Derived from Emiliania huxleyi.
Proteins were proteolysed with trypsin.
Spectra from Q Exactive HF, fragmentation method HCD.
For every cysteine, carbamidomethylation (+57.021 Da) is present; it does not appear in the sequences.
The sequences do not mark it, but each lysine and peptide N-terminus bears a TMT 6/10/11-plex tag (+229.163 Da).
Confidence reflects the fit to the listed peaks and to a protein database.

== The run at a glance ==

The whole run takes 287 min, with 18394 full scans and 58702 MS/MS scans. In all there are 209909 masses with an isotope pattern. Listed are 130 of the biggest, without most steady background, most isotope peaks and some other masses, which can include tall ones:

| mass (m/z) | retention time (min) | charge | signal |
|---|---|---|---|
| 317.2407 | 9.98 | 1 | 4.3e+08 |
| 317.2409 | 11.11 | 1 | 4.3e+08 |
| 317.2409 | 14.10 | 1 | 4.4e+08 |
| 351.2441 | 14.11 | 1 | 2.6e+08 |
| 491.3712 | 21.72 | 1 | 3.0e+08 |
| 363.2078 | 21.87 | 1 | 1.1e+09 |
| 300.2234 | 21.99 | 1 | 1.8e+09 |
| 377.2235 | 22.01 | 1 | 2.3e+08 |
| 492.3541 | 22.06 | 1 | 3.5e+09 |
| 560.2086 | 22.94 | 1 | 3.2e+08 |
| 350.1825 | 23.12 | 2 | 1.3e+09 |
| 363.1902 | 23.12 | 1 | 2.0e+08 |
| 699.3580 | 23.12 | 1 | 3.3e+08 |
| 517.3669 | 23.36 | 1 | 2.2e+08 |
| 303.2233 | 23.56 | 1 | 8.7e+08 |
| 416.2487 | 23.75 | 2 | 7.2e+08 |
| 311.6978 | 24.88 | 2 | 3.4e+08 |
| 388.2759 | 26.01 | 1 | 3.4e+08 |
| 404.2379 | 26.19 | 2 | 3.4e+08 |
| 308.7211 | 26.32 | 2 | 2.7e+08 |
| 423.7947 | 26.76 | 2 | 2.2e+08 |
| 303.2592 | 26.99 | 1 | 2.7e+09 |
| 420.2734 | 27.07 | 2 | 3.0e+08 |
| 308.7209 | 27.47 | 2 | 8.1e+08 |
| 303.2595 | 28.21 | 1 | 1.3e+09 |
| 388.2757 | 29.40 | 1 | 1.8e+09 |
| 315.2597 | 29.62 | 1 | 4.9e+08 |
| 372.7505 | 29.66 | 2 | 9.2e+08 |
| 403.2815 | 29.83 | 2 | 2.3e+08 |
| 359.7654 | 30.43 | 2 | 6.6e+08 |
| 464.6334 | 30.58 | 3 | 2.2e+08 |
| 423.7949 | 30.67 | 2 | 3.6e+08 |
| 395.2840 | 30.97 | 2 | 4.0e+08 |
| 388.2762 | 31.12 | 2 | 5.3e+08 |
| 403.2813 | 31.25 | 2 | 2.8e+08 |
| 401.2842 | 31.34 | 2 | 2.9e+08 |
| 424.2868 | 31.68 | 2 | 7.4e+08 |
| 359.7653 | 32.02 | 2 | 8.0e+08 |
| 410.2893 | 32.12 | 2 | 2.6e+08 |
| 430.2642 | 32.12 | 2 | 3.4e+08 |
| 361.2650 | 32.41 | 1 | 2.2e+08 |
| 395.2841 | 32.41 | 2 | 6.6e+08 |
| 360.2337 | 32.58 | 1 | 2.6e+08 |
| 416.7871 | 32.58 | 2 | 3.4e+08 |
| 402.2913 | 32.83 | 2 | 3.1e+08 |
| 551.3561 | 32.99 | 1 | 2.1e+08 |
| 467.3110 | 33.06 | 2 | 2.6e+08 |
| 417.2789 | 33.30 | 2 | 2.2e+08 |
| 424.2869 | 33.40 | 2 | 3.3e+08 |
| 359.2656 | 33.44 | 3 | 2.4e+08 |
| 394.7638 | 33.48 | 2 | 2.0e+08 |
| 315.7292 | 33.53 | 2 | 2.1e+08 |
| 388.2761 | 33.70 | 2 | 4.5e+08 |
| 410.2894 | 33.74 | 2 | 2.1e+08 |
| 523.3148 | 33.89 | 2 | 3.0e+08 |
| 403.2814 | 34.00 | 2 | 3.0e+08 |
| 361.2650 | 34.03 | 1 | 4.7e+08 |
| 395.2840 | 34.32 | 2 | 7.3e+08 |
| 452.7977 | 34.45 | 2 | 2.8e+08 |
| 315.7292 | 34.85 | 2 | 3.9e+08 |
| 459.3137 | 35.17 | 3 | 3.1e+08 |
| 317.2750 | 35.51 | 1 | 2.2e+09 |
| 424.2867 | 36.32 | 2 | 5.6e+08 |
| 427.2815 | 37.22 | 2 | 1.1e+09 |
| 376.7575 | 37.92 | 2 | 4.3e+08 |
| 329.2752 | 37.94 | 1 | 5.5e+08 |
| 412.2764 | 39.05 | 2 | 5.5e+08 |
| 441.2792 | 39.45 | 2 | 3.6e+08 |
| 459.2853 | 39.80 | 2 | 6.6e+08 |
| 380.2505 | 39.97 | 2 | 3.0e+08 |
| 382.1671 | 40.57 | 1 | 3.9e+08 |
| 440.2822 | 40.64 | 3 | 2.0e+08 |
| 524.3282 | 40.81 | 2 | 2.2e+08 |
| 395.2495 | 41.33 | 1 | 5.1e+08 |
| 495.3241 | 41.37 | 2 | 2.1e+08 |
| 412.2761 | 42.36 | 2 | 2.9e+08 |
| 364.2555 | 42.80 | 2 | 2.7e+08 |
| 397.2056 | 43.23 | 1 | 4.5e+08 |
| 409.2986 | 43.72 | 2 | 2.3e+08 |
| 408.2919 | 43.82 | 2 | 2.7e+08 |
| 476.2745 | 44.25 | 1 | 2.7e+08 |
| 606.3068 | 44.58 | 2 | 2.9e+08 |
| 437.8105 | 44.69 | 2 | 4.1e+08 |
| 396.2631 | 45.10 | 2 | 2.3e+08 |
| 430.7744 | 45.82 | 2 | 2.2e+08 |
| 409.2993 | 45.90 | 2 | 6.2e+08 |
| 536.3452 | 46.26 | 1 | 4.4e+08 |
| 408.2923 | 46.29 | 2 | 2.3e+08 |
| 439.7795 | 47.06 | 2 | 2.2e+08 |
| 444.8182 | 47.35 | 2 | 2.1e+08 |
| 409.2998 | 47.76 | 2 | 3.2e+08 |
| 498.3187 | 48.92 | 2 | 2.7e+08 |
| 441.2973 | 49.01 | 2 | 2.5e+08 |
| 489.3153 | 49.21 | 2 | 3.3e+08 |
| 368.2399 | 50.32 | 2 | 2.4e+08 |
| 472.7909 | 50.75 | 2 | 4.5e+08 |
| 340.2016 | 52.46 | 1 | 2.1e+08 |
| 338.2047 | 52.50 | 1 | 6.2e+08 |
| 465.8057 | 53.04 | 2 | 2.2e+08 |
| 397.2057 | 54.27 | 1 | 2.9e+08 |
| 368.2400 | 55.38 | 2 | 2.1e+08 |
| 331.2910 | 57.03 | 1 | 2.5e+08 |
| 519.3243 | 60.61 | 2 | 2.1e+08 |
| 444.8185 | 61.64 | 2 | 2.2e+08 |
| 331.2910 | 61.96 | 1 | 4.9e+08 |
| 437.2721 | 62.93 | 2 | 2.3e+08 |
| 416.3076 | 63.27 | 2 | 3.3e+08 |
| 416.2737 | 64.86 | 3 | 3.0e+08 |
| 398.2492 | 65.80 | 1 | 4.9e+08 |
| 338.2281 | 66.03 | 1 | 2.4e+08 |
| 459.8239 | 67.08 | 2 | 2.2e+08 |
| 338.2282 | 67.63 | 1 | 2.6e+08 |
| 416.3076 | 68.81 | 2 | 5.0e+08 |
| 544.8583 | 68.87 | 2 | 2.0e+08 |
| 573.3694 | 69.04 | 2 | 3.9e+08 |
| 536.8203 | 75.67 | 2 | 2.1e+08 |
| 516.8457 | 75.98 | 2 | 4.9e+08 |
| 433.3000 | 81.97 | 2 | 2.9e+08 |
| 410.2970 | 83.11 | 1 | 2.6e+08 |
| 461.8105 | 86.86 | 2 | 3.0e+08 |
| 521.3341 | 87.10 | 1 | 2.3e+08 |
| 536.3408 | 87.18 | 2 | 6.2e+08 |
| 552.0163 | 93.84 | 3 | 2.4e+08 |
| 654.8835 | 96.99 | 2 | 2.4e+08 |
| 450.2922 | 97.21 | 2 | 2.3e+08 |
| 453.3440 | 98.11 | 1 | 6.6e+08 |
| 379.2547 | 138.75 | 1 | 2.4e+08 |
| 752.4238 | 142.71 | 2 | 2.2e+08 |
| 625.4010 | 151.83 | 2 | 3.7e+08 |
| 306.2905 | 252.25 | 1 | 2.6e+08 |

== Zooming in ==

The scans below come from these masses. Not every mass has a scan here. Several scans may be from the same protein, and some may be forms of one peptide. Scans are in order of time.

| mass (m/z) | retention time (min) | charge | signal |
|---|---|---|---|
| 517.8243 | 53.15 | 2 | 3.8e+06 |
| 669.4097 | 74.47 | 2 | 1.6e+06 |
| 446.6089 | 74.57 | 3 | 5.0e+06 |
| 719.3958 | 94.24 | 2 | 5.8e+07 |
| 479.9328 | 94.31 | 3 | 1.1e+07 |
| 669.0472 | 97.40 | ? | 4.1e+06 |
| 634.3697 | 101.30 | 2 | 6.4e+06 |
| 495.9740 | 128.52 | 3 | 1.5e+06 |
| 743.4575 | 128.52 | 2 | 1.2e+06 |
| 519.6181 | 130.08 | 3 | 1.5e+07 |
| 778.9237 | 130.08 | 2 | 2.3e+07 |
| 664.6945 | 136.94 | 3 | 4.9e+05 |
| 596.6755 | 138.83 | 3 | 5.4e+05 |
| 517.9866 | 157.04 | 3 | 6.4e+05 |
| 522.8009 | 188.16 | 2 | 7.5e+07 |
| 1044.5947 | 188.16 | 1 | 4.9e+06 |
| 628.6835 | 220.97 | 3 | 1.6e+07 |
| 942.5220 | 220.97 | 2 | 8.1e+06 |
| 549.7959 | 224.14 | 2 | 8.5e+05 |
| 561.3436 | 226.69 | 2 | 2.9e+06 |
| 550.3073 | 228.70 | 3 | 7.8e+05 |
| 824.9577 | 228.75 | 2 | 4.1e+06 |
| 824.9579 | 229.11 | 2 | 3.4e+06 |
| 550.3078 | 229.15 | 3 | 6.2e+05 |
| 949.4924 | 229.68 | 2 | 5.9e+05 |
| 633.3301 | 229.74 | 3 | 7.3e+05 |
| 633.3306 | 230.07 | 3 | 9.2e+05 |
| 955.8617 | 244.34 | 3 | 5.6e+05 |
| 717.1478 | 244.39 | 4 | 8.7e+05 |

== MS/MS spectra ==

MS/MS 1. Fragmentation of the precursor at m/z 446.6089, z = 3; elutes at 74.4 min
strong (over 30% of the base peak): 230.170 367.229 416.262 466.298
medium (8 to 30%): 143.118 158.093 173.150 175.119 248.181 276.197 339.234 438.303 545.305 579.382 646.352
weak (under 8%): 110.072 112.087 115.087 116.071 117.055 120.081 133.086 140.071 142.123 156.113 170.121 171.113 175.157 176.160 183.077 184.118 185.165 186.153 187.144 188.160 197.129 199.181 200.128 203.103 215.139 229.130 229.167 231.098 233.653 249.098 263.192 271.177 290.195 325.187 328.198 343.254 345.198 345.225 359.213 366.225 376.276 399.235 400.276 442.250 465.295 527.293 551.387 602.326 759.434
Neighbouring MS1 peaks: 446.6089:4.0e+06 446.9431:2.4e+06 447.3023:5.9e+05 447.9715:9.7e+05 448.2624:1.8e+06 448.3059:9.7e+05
Best candidate: HVILTEAGIR
Reliability: high, 99%
Ion assignments: 175.119: y1, 345.225: y3, 416.262: y4, 545.305: y5, 646.352: y6, 759.434: y7, 367.229: b1, 184.118: b1++, 466.298: b2, 233.653: b2++, 579.382: b3, 290.195: b3++, 158.093: y1-NH3, 271.177: y2-NH3, 328.198: y3-NH3, 399.235: y4-NH3, 527.293: y5-H2O, 339.234: a1, 438.303: a2, 551.387: a3, 143.118: internal GI-CO, 171.113: internal GI, 187.144: internal LT-CO, 197.129: internal LT-H2O, 203.103: internal TE-CO, 215.139: internal LT, 231.098: internal TE, 110.072: H immonium, 112.087: R-NH3 immonium, 230.170: whole tag

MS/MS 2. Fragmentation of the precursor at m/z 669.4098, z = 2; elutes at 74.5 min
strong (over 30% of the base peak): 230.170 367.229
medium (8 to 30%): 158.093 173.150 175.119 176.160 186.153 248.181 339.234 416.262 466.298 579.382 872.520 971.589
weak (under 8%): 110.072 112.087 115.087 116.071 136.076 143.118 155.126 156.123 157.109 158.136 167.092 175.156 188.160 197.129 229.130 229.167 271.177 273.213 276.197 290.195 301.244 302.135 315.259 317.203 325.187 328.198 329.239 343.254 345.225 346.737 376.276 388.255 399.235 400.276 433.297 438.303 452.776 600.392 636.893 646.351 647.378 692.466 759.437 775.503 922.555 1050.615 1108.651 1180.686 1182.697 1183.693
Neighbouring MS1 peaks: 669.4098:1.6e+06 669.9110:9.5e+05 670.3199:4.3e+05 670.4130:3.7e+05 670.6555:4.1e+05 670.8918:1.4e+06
Same neutral mass as scan 1, in a different charge state and at about the same time. Recurring here: scan 1's b1, b2, b3, y1, y3, y4, y6 and y7.
Best candidate: HVILTEAGIR
Reliability: high, 99%
Ion assignments: 175.119: y1, 345.225: y3, 416.262: y4, 646.351: y6, 759.437: y7, 872.520: y8, 971.589: y9, 367.229: b1, 466.298: b2, 579.382: b3, 692.466: b4, 922.555: b6, 1050.615: b8, 157.109: y1-H2O, 158.093: y1-NH3, 271.177: y2-NH3, 328.198: y3-NH3, 399.235: y4-NH3, 775.503: b5-H2O, 388.255: b5-H2O++, 452.776: b6-H2O++, 339.234: a1, 438.303: a2, 302.135: internal TEA, 110.072: H immonium, 112.087: R-NH3 immonium, 230.170: whole tag

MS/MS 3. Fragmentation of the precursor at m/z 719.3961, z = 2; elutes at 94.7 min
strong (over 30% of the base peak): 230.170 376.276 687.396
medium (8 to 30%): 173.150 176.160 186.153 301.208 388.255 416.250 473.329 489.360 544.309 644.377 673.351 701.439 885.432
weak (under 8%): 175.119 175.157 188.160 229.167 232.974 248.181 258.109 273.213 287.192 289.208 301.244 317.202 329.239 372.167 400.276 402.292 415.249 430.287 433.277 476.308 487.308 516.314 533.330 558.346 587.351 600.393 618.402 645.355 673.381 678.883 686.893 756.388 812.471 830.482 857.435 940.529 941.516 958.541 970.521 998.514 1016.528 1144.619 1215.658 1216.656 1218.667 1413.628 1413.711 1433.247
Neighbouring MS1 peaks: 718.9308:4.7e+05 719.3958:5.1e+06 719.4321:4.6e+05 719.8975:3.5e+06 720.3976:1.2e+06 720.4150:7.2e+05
Best candidate: WQEM(ox)EIK
Reliability: high, 98%
Ion assignments: 376.276: y1, 489.360: y2, 618.402: y3, 416.250: b1, 544.309: b2, 673.351: b3, 600.393: y3-H2O, 701.439: y4-CH4SO, 830.482: y5-CH4SO, 958.541: y6-CH4SO, 756.388: b4-CH4SO, 885.432: b5-CH4SO, 998.514: b6-CH4SO, 388.255: a1, 516.314: a2, 645.355: a3, 687.396: precursor-CH4SO++, 230.170: whole tag

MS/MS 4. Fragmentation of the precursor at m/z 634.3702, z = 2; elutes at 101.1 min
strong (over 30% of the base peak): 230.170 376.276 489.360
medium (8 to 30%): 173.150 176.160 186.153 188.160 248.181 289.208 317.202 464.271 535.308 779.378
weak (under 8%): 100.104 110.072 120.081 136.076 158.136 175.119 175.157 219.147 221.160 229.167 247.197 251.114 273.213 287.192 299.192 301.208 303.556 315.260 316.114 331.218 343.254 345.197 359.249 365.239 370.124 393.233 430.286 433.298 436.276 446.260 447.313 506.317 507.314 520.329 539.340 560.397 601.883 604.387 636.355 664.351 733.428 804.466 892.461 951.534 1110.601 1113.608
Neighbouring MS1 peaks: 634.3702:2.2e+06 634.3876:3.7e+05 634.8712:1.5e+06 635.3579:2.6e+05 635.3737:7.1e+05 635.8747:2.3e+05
Best candidate: SFAEDIK
Reliability: high, 99%
Ion assignments: 376.276: y1, 489.360: y2, 604.387: y3, 733.428: y4, 804.466: y5, 951.534: y6, 317.202: b1, 464.271: b2, 535.308: b3, 664.351: b4, 779.378: b5, 892.461: b6, 359.249: y1-NH3, 446.260: b2-H2O, 289.208: a1, 436.276: a2, 507.314: a3, 636.355: a4, 316.114: internal AED, 120.081: F immonium, 230.170: whole tag

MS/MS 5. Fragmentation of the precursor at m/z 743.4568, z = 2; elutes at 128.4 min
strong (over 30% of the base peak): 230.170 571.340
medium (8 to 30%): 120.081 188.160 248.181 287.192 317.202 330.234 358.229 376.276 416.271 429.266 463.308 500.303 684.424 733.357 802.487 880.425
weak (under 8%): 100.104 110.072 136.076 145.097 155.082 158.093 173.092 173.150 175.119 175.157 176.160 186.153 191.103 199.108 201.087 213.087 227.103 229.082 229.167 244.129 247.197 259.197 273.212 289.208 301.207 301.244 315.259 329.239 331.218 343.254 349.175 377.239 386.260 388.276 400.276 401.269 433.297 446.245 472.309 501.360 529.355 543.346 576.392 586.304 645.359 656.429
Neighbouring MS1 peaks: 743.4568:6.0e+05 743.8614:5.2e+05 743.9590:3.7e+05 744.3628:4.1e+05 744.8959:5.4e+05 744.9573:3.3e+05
Best candidate: GAAAAIPELSK
Reliability: high, 99%
Ion assignments: 376.276: y1, 463.308: y2, 576.392: y3, 802.487: y5, 287.192: b1, 358.229: b2, 429.266: b3, 500.303: b4, 571.340: b5, 684.424: b6, 259.197: a1, 330.234: a2, 401.269: a3, 472.309: a4, 543.346: a5, 656.429: a6, 230.170: whole tag

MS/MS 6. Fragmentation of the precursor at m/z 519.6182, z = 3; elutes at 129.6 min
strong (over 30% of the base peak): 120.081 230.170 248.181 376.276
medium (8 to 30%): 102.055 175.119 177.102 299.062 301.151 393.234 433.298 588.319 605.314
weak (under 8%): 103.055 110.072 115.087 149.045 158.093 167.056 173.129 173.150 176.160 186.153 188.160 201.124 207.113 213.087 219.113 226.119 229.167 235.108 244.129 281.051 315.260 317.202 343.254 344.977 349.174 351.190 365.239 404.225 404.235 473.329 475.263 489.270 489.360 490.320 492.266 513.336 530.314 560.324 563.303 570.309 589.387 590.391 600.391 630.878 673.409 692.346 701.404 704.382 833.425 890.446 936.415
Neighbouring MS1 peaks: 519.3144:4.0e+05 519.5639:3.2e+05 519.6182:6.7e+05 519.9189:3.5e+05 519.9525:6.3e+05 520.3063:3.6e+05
Best candidate: YPDVEGFSGK
Reliability: high, 99%
Ion assignments: 376.276: y1, 433.298: y2, 393.234: b1, 605.314: b3, 704.382: b4, 833.425: b5, 890.446: b6, 365.239: a1, 102.055: E immonium, 120.081: F immonium, 230.170: whole tag

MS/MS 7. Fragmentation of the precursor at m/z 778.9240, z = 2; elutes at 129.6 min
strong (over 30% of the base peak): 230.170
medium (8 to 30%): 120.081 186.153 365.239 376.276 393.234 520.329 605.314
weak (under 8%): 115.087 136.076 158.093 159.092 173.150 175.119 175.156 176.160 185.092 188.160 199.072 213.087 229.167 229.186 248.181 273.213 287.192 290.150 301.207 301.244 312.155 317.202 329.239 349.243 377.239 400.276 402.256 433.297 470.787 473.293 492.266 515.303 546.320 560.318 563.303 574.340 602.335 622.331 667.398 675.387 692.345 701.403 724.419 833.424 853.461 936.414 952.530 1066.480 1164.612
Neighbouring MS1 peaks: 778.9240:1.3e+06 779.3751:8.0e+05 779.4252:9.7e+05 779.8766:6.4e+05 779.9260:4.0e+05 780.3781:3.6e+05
The same neutral mass as scan 6, at another charge and at about the same time. Recurring here: that scan's b1, b3, b5, y1 and y2.
Best candidate: YPDVEGFSGK
Reliability: high, 99%
Ion assignments: 376.276: y1, 433.297: y2, 520.329: y3, 667.398: y4, 724.419: y5, 853.461: y6, 952.530: y7, 1164.612: y9, 393.234: b1, 605.314: b3, 833.424: b5, 365.239: a1, 312.155: internal PDV, 120.081: F immonium, 136.076: Y immonium, 230.170: whole tag
Probably co-isolated: FDAEEDFAAASR/2 at m/z 779.37, with 175.119: y1, 492.266: b2, 563.303: b3, 622.331: y6, 692.345: b4, 936.414: b6, 1066.480: y10

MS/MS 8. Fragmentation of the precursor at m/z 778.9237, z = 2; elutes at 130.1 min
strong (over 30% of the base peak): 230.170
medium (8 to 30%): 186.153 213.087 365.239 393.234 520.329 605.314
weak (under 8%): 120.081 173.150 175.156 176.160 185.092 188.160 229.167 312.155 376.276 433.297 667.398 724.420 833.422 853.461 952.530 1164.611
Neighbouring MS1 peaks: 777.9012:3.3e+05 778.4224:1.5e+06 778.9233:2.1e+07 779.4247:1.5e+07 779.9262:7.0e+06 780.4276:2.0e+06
Same neutral mass as scan 6, in a different charge state. The peaks in common include scan 6's b1, b3, b5, y1 and y2.
Best candidate: YPDVEGFSGK
Reliability: high, 99%
Ion assignments: 376.276: y1, 433.297: y2, 520.329: y3, 667.398: y4, 724.420: y5, 853.461: y6, 952.530: y7, 1164.611: y9, 393.234: b1, 605.314: b3, 833.422: b5, 365.239: a1, 185.092: internal PD-CO, 213.087: internal PD, 312.155: internal PDV, 120.081: F immonium, 230.170: whole tag

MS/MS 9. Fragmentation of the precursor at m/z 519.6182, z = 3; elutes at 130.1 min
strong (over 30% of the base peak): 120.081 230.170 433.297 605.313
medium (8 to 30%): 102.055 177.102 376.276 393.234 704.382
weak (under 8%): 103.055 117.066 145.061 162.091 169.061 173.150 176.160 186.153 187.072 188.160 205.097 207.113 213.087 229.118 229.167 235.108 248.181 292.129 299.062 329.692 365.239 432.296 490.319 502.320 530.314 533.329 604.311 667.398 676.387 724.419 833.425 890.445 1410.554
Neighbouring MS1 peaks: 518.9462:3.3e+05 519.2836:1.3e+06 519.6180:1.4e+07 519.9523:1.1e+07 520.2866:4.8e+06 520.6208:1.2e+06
Same precursor as scan 6. Recurring here: that scan's b1, b3, b4, b5, b6, y1 and y2.
Best candidate: YPDVEGFSGK
Reliability: high, 99%
Ion assignments: 376.276: y1, 433.297: y2, 667.398: y4, 724.419: y5, 393.234: b1, 605.313: b3, 704.382: b4, 833.425: b5, 890.445: b6, 502.320: y3-H2O, 365.239: a1, 676.387: a4, 117.066: internal SG-CO, 145.061: internal SG, 169.061: internal EG-H2O, 177.102: internal GF-CO, 187.072: internal EG, 205.097: internal GF, 207.113: internal FS-CO, 213.087: internal PD, 229.118: internal VE, 235.108: internal FS, 292.129: internal GFS, 102.055: E immonium, 120.081: F immonium, 230.170: whole tag

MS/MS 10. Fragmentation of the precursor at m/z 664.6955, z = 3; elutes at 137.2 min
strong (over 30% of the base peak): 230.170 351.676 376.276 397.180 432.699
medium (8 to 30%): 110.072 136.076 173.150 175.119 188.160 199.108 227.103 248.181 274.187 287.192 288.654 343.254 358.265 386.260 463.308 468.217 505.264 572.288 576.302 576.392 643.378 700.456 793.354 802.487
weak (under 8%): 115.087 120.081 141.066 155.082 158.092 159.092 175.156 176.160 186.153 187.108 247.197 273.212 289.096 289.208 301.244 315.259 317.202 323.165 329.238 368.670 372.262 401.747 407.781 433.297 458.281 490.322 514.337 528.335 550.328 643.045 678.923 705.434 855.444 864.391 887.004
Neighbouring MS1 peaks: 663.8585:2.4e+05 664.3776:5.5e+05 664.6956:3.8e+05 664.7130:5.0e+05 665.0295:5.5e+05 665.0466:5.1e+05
Compared with scan 5, this peptide measures about 506.17 Da heavier. Recurring here: scan 5's b1, y1, y2, y3 and y5. Moved by the same mass: scan 5's b2 to 864.391 (b7 here).
Best candidate: GM(ox)AACGAAAAIPELSK
Reliability: high, 99%
Ion assignments: 376.276: y1, 463.308: y2, 576.392: y3, 705.434: y4, 802.487: y5, 401.747: y5++, 287.192: b1, 505.264: b3, 576.302: b4, 793.354: b6, 864.391: b7, 358.265: y1-H2O, 230.170: whole tag

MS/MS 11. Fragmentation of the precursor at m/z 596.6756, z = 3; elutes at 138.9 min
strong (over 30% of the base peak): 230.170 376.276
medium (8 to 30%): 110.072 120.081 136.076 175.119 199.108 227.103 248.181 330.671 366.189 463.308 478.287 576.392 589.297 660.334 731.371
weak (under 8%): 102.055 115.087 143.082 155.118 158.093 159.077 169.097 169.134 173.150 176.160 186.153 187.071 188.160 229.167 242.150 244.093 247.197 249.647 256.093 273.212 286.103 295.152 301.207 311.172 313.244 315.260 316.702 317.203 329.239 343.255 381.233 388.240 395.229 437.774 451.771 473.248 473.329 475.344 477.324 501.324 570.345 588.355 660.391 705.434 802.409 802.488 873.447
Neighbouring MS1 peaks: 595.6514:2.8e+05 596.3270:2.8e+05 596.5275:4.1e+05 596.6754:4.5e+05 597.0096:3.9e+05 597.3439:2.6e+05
Relative to scan 5, this peptide measures about 302.11 Da heavier. Recurring here: scan 5's y1, y2, y3 and y5. Moved by the same mass: that scan's b1 to 589.297 (b4 here), b2 to 660.334 (b5 here), b3 to 731.371 (b6 here), b4 to 802.409 (b7 here), b5 to 873.447 (b8 here).
Best candidate: AACGAAAAIPELSK
Reliability: high, 99%
Ion assignments: 376.276: y1, 463.308: y2, 576.392: y3, 705.434: y4, 802.488: y5, 301.207: b1, 589.297: b4, 660.334: b5, 731.371: b6, 802.409: b7, 873.447: b8, 273.212: a1, 102.055: E immonium, 230.170: whole tag

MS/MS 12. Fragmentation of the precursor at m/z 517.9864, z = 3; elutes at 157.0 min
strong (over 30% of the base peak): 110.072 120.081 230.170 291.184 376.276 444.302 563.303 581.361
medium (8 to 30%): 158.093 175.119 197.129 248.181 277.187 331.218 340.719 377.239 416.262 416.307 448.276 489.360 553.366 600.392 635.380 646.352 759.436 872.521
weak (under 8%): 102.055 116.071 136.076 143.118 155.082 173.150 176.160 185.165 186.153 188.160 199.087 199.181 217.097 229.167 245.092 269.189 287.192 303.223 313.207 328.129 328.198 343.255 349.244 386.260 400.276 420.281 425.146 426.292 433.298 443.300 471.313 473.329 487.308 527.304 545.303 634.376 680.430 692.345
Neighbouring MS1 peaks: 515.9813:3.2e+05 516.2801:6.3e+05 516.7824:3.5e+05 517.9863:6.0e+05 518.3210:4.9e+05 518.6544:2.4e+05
Compared with scan 2, the neutral mass is about 214.13 Da heavier. The peaks in common include scan 2's y1, y4, y6, y7 and y8. Moved by the same mass: that scan's b1 to 581.361 (b3 here), b2 to 680.430 (b4 here).
Best candidate: TLHVILTEAGIR
Reliability: high, 99%
Ion assignments: 175.119: y1, 416.262: y4, 545.303: y5, 646.352: y6, 759.436: y7, 872.521: y8, 331.218: b1, 444.302: b2, 581.361: b3, 291.184: b3++, 680.430: b4, 340.719: b4++, 158.093: y1-NH3, 328.198: y3-NH3, 426.292: b2-H2O, 303.223: a1, 416.307: a2, 553.366: a3, 102.055: E immonium, 110.072: H immonium, 230.170: whole tag

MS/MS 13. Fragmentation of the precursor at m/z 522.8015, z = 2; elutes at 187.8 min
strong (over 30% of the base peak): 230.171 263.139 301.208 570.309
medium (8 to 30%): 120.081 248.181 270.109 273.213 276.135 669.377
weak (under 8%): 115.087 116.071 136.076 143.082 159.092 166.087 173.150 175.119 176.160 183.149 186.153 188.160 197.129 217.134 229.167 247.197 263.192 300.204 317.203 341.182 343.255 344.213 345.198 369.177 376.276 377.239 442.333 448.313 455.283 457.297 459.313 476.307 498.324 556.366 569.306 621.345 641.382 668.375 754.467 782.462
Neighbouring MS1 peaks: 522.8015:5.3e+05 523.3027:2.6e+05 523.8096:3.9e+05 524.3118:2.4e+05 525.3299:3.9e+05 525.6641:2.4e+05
Best candidate: APGDVIPF
Reliability: high, 98%
Ion assignments: 166.087: y1, 263.139: y2, 301.208: b1, 455.283: b3, 570.309: b4, 669.377: b5, 782.462: b6, 273.213: a1, 641.382: a5, 754.467: a6, 270.109: internal PGD, 369.177: internal PGDV, 120.081: F immonium, 230.171: whole tag

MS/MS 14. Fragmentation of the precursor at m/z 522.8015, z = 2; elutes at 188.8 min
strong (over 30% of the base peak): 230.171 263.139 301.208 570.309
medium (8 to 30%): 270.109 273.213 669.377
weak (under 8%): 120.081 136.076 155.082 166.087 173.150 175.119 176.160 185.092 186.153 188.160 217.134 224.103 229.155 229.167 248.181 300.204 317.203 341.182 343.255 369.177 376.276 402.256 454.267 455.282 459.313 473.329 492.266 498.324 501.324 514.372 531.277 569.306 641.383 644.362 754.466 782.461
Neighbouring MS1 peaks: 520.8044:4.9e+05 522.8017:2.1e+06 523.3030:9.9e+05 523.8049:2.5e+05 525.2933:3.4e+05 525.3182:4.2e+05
The same precursor as scan 13. Recurring here: scan 13's b1, b3, b4, b5, b6, y1 and y2.
Best candidate: APGDVIPF
Reliability: high, 98%
Ion assignments: 166.087: y1, 263.139: y2, 301.208: b1, 455.282: b3, 570.309: b4, 669.377: b5, 782.461: b6, 273.213: a1, 641.383: a5, 754.466: a6, 155.082: internal PG, 270.109: internal PGD, 369.177: internal PGDV, 120.081: F immonium, 230.171: whole tag

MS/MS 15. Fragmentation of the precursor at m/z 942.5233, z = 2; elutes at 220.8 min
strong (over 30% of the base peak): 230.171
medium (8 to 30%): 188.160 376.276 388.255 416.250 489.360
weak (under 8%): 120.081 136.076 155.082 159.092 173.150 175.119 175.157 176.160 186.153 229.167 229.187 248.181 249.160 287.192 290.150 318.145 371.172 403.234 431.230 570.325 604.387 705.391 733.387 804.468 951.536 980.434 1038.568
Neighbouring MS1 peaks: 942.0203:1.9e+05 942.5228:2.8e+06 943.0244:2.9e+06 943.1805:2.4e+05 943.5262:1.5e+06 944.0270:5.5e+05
Relative to scan 4, this peptide measures about 616.31 Da heavier. The peaks in common include that scan's y1, y2, y3, y5 and y6.
Best candidate: WPGYLSFAEDIK
Reliability: high, 99%
Ion assignments: 376.276: y1, 489.360: y2, 604.387: y3, 804.468: y5, 951.536: y6, 1038.568: y7, 416.250: b1, 570.325: b3, 733.387: b4, 388.255: a1, 705.391: a4, 318.145: internal PGY, 431.230: internal PGYL, 120.081: F immonium, 136.076: Y immonium, 159.092: W immonium, 230.171: whole tag

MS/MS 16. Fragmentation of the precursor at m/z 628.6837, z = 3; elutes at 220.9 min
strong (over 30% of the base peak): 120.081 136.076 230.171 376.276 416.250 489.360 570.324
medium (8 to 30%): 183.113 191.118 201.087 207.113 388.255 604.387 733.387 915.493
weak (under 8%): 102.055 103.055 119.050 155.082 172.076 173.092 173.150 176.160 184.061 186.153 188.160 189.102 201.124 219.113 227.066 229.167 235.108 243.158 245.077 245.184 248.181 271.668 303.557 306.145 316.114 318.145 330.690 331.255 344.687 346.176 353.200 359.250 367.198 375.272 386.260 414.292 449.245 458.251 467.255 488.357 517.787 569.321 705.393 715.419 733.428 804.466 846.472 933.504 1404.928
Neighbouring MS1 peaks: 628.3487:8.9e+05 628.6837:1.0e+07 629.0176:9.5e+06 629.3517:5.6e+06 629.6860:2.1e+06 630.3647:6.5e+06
Same neutral mass as scan 15, in a different charge state and at about the same time. Shared peaks include that scan's b1, b3, b4, y1, y2, y3 and y5.
Best candidate: WPGYLSFAEDIK
Reliability: high, 99%
Ion assignments: 376.276: y1, 489.360: y2, 245.184: y2++, 604.387: y3, 733.428: y4, 804.466: y5, 416.250: b1, 570.324: b3, 733.387: b4, 846.472: b5, 933.504: b6, 359.250: y1-NH3, 715.419: y4-H2O, 915.493: b6-H2O, 388.255: a1, 705.393: a4, 155.082: internal PG, 173.092: internal AE-CO, 183.113: internal LS-H2O, 191.118: internal FA-CO, 201.087: internal AE, 201.124: internal LS, 207.113: internal SF-CO, 219.113: internal FA, 227.066: internal ED-H2O, 235.108: internal SF, 245.077: internal ED, 306.145: internal SFA, 316.114: internal AED, 318.145: internal PGY, 102.055: E immonium, 120.081: F immonium, 136.076: Y immonium, 230.171: whole tag

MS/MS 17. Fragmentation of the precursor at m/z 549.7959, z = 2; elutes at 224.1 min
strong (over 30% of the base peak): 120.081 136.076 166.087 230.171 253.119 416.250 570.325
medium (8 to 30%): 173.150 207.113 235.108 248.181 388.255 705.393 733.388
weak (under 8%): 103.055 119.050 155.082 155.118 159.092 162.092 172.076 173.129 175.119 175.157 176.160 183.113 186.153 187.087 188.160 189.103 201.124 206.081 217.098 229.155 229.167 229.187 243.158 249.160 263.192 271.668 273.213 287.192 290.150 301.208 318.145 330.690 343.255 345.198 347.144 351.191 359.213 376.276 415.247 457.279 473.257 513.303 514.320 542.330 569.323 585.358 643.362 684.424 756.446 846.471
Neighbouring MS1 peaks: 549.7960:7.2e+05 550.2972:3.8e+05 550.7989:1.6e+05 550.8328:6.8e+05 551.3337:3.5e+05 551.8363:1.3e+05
Relative to scan 16, the neutral mass is about 785.45 Da lighter. Shared peaks include scan 16's b1, b3, b4 and b5.
Best candidate: WPGYLSF
Reliability: fairly high, 95%
Ion assignments: 166.087: y1, 253.119: y2, 416.250: b1, 513.303: b2, 570.325: b3, 733.388: b4, 846.471: b5, 235.108: y2-H2O, 388.255: a1, 542.330: a3, 705.393: a4, 155.082: internal PG, 173.129: internal LS-CO, 183.113: internal LS-H2O, 201.124: internal LS, 318.145: internal PGY, 120.081: F immonium, 136.076: Y immonium, 159.092: W immonium, 230.171: whole tag

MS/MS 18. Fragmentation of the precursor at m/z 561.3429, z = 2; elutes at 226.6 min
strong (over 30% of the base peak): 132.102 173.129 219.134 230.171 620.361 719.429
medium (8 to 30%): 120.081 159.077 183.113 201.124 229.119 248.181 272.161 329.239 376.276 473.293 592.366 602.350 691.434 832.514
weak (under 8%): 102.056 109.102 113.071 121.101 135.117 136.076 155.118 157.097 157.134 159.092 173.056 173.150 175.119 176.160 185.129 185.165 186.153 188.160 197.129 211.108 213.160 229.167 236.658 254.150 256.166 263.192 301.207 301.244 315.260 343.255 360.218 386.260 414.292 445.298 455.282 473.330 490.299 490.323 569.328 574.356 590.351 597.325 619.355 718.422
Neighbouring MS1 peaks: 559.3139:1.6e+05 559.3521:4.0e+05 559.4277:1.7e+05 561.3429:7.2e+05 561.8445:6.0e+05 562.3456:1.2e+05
Best candidate: VGSFVLASL
Reliability: high, 99%
Ion assignments: 132.102: y1, 219.134: y2, 329.239: b1, 386.260: b2, 473.293: b3, 620.361: b4, 719.429: b5, 832.514: b6, 201.124: y2-H2O, 272.161: y3-H2O, 455.282: b3-H2O, 602.350: b4-H2O, 301.244: a1, 445.298: a3, 592.366: a4, 691.434: a5, 157.134: internal LA-CO, 159.077: internal AS, 185.129: internal LA, 185.165: internal VL-CO, 213.160: internal VL, 120.081: F immonium, 230.171: whole tag

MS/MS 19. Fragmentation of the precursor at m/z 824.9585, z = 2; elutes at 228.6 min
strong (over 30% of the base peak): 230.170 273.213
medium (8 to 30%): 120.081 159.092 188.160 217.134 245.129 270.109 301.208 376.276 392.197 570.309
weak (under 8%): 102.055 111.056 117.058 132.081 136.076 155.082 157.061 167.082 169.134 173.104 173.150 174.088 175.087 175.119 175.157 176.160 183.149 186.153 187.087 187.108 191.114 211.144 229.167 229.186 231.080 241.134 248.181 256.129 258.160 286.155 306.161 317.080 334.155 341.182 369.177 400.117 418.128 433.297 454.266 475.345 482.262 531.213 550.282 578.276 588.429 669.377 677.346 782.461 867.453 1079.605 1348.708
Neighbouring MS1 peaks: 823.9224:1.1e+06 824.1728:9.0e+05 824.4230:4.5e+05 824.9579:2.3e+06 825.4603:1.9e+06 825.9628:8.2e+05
Best candidate: APGDVIPFFW(ox)VR
Reliability: very low, 20%
Also possible: APGDVIP(ox)FFWVR, very low, 5%
Ion assignments, assuming the first: 175.119: y1, 867.453: y6, 1079.605: y8, 1348.708: y11, 301.208: b1, 570.309: b4, 669.377: b5, 782.461: b6, 482.262: y7-NH3++, 273.213: a1, 270.109: internal PGD, 369.177: internal PGDV, 392.197: internal PFF, 120.081: F immonium, 159.092: W immonium, 230.170: whole tag

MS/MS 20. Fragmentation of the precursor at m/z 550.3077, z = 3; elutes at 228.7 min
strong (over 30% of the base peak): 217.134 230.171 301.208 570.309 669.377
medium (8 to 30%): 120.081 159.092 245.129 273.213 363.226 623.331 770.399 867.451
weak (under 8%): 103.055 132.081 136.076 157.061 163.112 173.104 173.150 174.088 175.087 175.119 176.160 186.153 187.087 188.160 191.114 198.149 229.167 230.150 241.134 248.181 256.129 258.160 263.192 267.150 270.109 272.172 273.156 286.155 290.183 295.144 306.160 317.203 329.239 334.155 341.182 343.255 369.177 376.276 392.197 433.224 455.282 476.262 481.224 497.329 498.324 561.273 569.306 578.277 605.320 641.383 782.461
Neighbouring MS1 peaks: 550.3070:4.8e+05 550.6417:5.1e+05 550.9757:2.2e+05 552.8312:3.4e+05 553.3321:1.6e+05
Best candidate: unknown

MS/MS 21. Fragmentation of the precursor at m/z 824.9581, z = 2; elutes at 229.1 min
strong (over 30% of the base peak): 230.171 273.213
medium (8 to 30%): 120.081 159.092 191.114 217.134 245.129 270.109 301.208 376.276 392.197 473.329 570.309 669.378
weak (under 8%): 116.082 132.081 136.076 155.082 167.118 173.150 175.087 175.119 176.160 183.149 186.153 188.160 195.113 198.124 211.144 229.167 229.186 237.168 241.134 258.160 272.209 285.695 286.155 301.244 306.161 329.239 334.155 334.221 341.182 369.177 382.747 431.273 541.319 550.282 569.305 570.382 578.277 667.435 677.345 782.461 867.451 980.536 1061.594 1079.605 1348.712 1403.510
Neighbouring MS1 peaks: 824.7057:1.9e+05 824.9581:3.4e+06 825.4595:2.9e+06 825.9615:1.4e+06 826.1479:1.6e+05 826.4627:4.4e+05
Best candidate: APGDVIPFFW(ox)VR
Reliability: very low, 25%
Also possible: APGDVIP(ox)FFWVR, very low, 10%
Ion assignments, assuming the first: 175.119: y1, 867.451: y6, 980.536: y7, 1079.605: y8, 1348.712: y11, 301.208: b1, 570.309: b4, 669.378: b5, 782.461: b6, 273.213: a1, 270.109: internal PGD, 369.177: internal PGDV, 392.197: internal PFF, 120.081: F immonium, 159.092: W immonium, 230.171: whole tag

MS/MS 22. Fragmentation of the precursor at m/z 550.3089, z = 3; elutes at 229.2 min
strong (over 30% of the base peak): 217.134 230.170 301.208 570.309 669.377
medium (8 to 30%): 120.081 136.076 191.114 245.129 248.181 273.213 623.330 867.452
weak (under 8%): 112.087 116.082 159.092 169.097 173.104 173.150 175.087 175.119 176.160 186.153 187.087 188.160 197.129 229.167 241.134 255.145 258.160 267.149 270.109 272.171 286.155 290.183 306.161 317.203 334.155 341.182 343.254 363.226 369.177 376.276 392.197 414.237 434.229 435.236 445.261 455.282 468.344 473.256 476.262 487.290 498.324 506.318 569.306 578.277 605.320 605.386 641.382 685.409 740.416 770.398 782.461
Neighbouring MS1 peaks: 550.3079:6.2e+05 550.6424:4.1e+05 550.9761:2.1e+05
Best candidate: APGDVIPFFW(ox)VR
Reliability: very low, 25%
Ion assignments: 175.119: y1, 476.262: y3, 623.330: y4, 770.398: y5, 867.452: y6, 434.229: y6++, 301.208: b1, 455.282: b3, 570.309: b4, 669.377: b5, 782.461: b6, 605.320: y4-H2O, 273.213: a1, 641.382: a5, 217.134: internal PF-CO, 245.129: internal PF, 270.109: internal PGD, 369.177: internal PGDV, 392.197: internal PFF, 112.087: R-NH3 immonium, 120.081: F immonium, 159.092: W immonium, 230.170: whole tag

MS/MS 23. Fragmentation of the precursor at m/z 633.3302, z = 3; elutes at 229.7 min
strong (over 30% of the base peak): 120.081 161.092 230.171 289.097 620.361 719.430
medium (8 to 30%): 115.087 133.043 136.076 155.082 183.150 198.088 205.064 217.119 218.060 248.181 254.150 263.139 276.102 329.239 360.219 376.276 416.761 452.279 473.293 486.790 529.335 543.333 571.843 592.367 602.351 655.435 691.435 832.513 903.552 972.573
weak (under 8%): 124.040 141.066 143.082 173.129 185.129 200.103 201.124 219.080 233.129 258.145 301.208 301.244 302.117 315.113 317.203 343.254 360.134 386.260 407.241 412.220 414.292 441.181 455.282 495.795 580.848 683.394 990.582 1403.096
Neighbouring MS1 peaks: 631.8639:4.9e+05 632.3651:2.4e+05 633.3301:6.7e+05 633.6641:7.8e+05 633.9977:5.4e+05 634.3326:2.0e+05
Against scan 18, the neutral mass is about 776.30 Da heavier. The peaks in common include that scan's b1, b2, b3, b4, b5 and b6.
Best candidate: VGSFVLASLGM(ox)AACGAAA
Reliability: high, 99%
Ion assignments: 161.092: y2, 329.239: b1, 386.260: b2, 473.293: b3, 620.361: b4, 719.430: b5, 832.513: b6, 903.552: b7, 990.582: b8, 143.082: y2-H2O, 455.282: b3-H2O, 602.351: b4-H2O, 972.573: b8-H2O, 301.244: a1, 592.367: a4, 691.435: a5, 173.129: internal SL-CO, 185.129: internal LA, 200.103: internal GAA, 201.124: internal SL, 205.064: internal GM(ox), 218.060: internal CG, 219.080: internal M(ox)A, 258.145: internal SLG, 276.102: internal GM(ox)A, 289.097: internal ACG, 360.134: internal AACG, 120.081: F immonium, 133.043: C(cam) immonium, 230.171: whole tag

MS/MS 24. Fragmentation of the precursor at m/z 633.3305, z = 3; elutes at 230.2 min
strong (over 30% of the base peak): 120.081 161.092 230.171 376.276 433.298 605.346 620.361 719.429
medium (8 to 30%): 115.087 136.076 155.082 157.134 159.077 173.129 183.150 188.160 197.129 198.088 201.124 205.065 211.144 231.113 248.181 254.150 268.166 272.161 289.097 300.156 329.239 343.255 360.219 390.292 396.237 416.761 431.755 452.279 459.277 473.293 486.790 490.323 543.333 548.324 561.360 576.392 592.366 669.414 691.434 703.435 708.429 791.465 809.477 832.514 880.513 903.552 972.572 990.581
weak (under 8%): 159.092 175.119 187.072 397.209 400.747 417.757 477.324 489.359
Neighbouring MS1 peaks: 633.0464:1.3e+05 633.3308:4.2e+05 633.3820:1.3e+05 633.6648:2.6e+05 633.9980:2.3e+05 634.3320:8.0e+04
Same precursor as scan 23. Shared peaks include scan 23's b1, b3, b4, b5, b6, b7, b8 and y2.
Best candidate: VGSFVLASLGM(ox)AACGAAA
Reliability: fairly high, 90%
Ion assignments: 161.092: y2, 329.239: b1, 473.293: b3, 620.361: b4, 719.429: b5, 832.514: b6, 903.552: b7, 990.581: b8, 972.572: b8-H2O, 592.366: a4, 691.434: a5, 254.150: internal LAS-H2O, 272.161: internal LAS, 289.097: internal ACG, 120.081: F immonium, 230.171: whole tag

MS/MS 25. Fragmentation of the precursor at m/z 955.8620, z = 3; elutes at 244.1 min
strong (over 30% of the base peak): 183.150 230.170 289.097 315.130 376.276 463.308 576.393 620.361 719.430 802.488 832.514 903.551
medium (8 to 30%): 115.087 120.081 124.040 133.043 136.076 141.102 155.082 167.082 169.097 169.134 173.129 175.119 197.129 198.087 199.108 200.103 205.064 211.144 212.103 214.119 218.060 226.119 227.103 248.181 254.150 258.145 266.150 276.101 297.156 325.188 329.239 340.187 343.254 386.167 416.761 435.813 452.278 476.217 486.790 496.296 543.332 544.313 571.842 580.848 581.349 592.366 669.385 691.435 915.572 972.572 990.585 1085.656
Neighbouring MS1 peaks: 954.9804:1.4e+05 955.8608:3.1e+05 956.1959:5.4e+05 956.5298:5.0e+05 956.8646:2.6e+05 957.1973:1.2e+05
Relative to scan 10, this peptide measures about 873.50 Da heavier. Shared peaks include scan 10's y1, y2, y3 and y5.
Best candidate: VGSFVLASLGM(ox)AACGAAAAIPELSK
Reliability: fairly high, 90%
Ion assignments: 376.276: y1, 463.308: y2, 576.393: y3, 802.488: y5, 915.572: y6, 329.239: b1, 620.361: b4, 719.430: b5, 832.514: b6, 903.551: b7, 990.585: b8, 972.572: b8-H2O, 1085.656: b9-H2O, 592.366: a4, 691.435: a5, 200.103: internal GAA, 214.119: internal AAA, 258.145: internal SLG, 276.101: internal GM(ox)A, 289.097: internal ACG, 340.187: internal IPE, 120.081: F immonium, 133.043: C(cam) immonium, 230.170: whole tag

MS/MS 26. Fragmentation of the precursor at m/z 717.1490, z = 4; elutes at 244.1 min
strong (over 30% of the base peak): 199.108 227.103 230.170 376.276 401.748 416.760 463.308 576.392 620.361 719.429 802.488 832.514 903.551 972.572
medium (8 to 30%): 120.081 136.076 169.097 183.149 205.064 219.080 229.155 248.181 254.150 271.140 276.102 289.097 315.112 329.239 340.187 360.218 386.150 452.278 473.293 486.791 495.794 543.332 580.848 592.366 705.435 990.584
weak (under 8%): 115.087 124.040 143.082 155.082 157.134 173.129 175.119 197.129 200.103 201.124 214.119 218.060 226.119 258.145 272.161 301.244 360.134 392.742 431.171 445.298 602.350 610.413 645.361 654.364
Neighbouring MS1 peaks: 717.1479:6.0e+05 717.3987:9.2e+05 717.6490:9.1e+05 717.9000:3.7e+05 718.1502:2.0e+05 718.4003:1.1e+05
The same neutral mass as scan 25, at another charge and at about the same time. Recurring here: that scan's b5, b6, b7, b8, y1, y2, y3 and y5.
Best candidate: VGSFVLASLGM(ox)AACGAAAAIPELSK
Reliability: high, 99%
Ion assignments: 376.276: y1, 463.308: y2, 576.392: y3, 705.435: y4, 802.488: y5, 401.748: y5++, 329.239: b1, 473.293: b3, 620.361: b4, 719.429: b5, 832.514: b6, 903.551: b7, 990.584: b8, 392.742: y5-H2O++, 602.350: b4-H2O, 972.572: b8-H2O, 301.244: a1, 445.298: a3, 592.366: a4, 115.087: internal AA-CO, 143.082: internal AA, 173.129: internal SL-CO, 199.108: internal PE-CO, 200.103: internal GAA, 201.124: internal SL, 205.064: internal GM(ox), 214.119: internal AAA, 218.060: internal CG, 219.080: internal M(ox)A, 227.103: internal PE, 254.150: internal LAS-H2O, 258.145: internal SLG, 271.140: internal GAAA, 272.161: internal LAS, 276.102: internal GM(ox)A, 289.097: internal ACG, 340.187: internal IPE, 360.134: internal AACG, 120.081: F immonium, 230.170: whole tag

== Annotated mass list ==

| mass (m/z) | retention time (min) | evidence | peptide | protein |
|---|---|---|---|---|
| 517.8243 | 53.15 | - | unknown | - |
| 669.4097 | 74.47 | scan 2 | HVILTEAGIR | Lhcf27 |
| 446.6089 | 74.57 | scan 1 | HVILTEAGIR | Lhcf27 |
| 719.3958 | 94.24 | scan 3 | WQEM(ox)EIK | Lhcf27 |
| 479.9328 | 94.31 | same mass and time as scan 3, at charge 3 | WQEM(ox)EIK | Lhcf27 |
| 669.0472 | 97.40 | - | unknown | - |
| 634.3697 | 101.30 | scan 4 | SFAEDIK | Lhcf27 |
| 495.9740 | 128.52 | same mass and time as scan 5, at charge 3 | GAAAAIPELSK | Lhcf27 |
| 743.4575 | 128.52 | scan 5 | GAAAAIPELSK | Lhcf27 |
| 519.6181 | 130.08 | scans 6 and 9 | YPDVEGFSGK | Lhcf27 |
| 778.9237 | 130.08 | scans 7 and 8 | YPDVEGFSGK | Lhcf27 |
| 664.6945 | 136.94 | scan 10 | GM(ox)AACGAAAAIPELSK | Lhcf27 |
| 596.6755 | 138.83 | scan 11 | AACGAAAAIPELSK | Lhcf27 |
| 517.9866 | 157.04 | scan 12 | TLHVILTEAGIR | Lhcf27 |
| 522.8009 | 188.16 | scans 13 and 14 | APGDVIPF | Lhcf27 |
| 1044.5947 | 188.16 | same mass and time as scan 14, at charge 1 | APGDVIPF | Lhcf27 |
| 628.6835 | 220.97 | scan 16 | WPGYLSFAEDIK | Lhcf27 |
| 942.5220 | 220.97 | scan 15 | WPGYLSFAEDIK | Lhcf27 |
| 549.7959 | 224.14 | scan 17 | WPGYLSF | Lhcf27 |
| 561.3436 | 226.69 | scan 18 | VGSFVLASL | Lhcf27 |
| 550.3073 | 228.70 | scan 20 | unknown | - |
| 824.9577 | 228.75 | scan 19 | APGDVIPFFW(ox)VR (only a guess) | Lhcf27, if the peptide is right |
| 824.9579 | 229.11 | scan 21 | APGDVIPFFW(ox)VR (only a guess) | Lhcf27, if the peptide is right |
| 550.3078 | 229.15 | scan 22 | APGDVIPFFW(ox)VR (only a guess) | Lhcf27, if the peptide is right |
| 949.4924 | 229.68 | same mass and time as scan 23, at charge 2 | VGSFVLASLGM(ox)AACGAAA | Lhcf27 |
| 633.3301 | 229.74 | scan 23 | VGSFVLASLGM(ox)AACGAAA | Lhcf27 |
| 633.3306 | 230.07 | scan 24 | VGSFVLASLGM(ox)AACGAAA | Lhcf27 |
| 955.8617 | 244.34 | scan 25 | VGSFVLASLGM(ox)AACGAAAAIPELSK | Lhcf27 |
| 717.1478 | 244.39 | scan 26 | VGSFVLASLGM(ox)AACGAAAAIPELSK | Lhcf27 |

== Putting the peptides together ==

- Scans 1, 2, 3, 4, 5, 6, 7, 8, 9, 10, 11, 12, 13, 14, 15, 16, 17, 18, 23, 24, 25 and 26: 14 peptides of Light harvesting protein (Lhcf27, R1EGM0). These scans cover residues 58-64, 73-96, 138-145, 150-159 and 216-240 of its 242 residues. Scans 19, 21 and 22 may belong here too.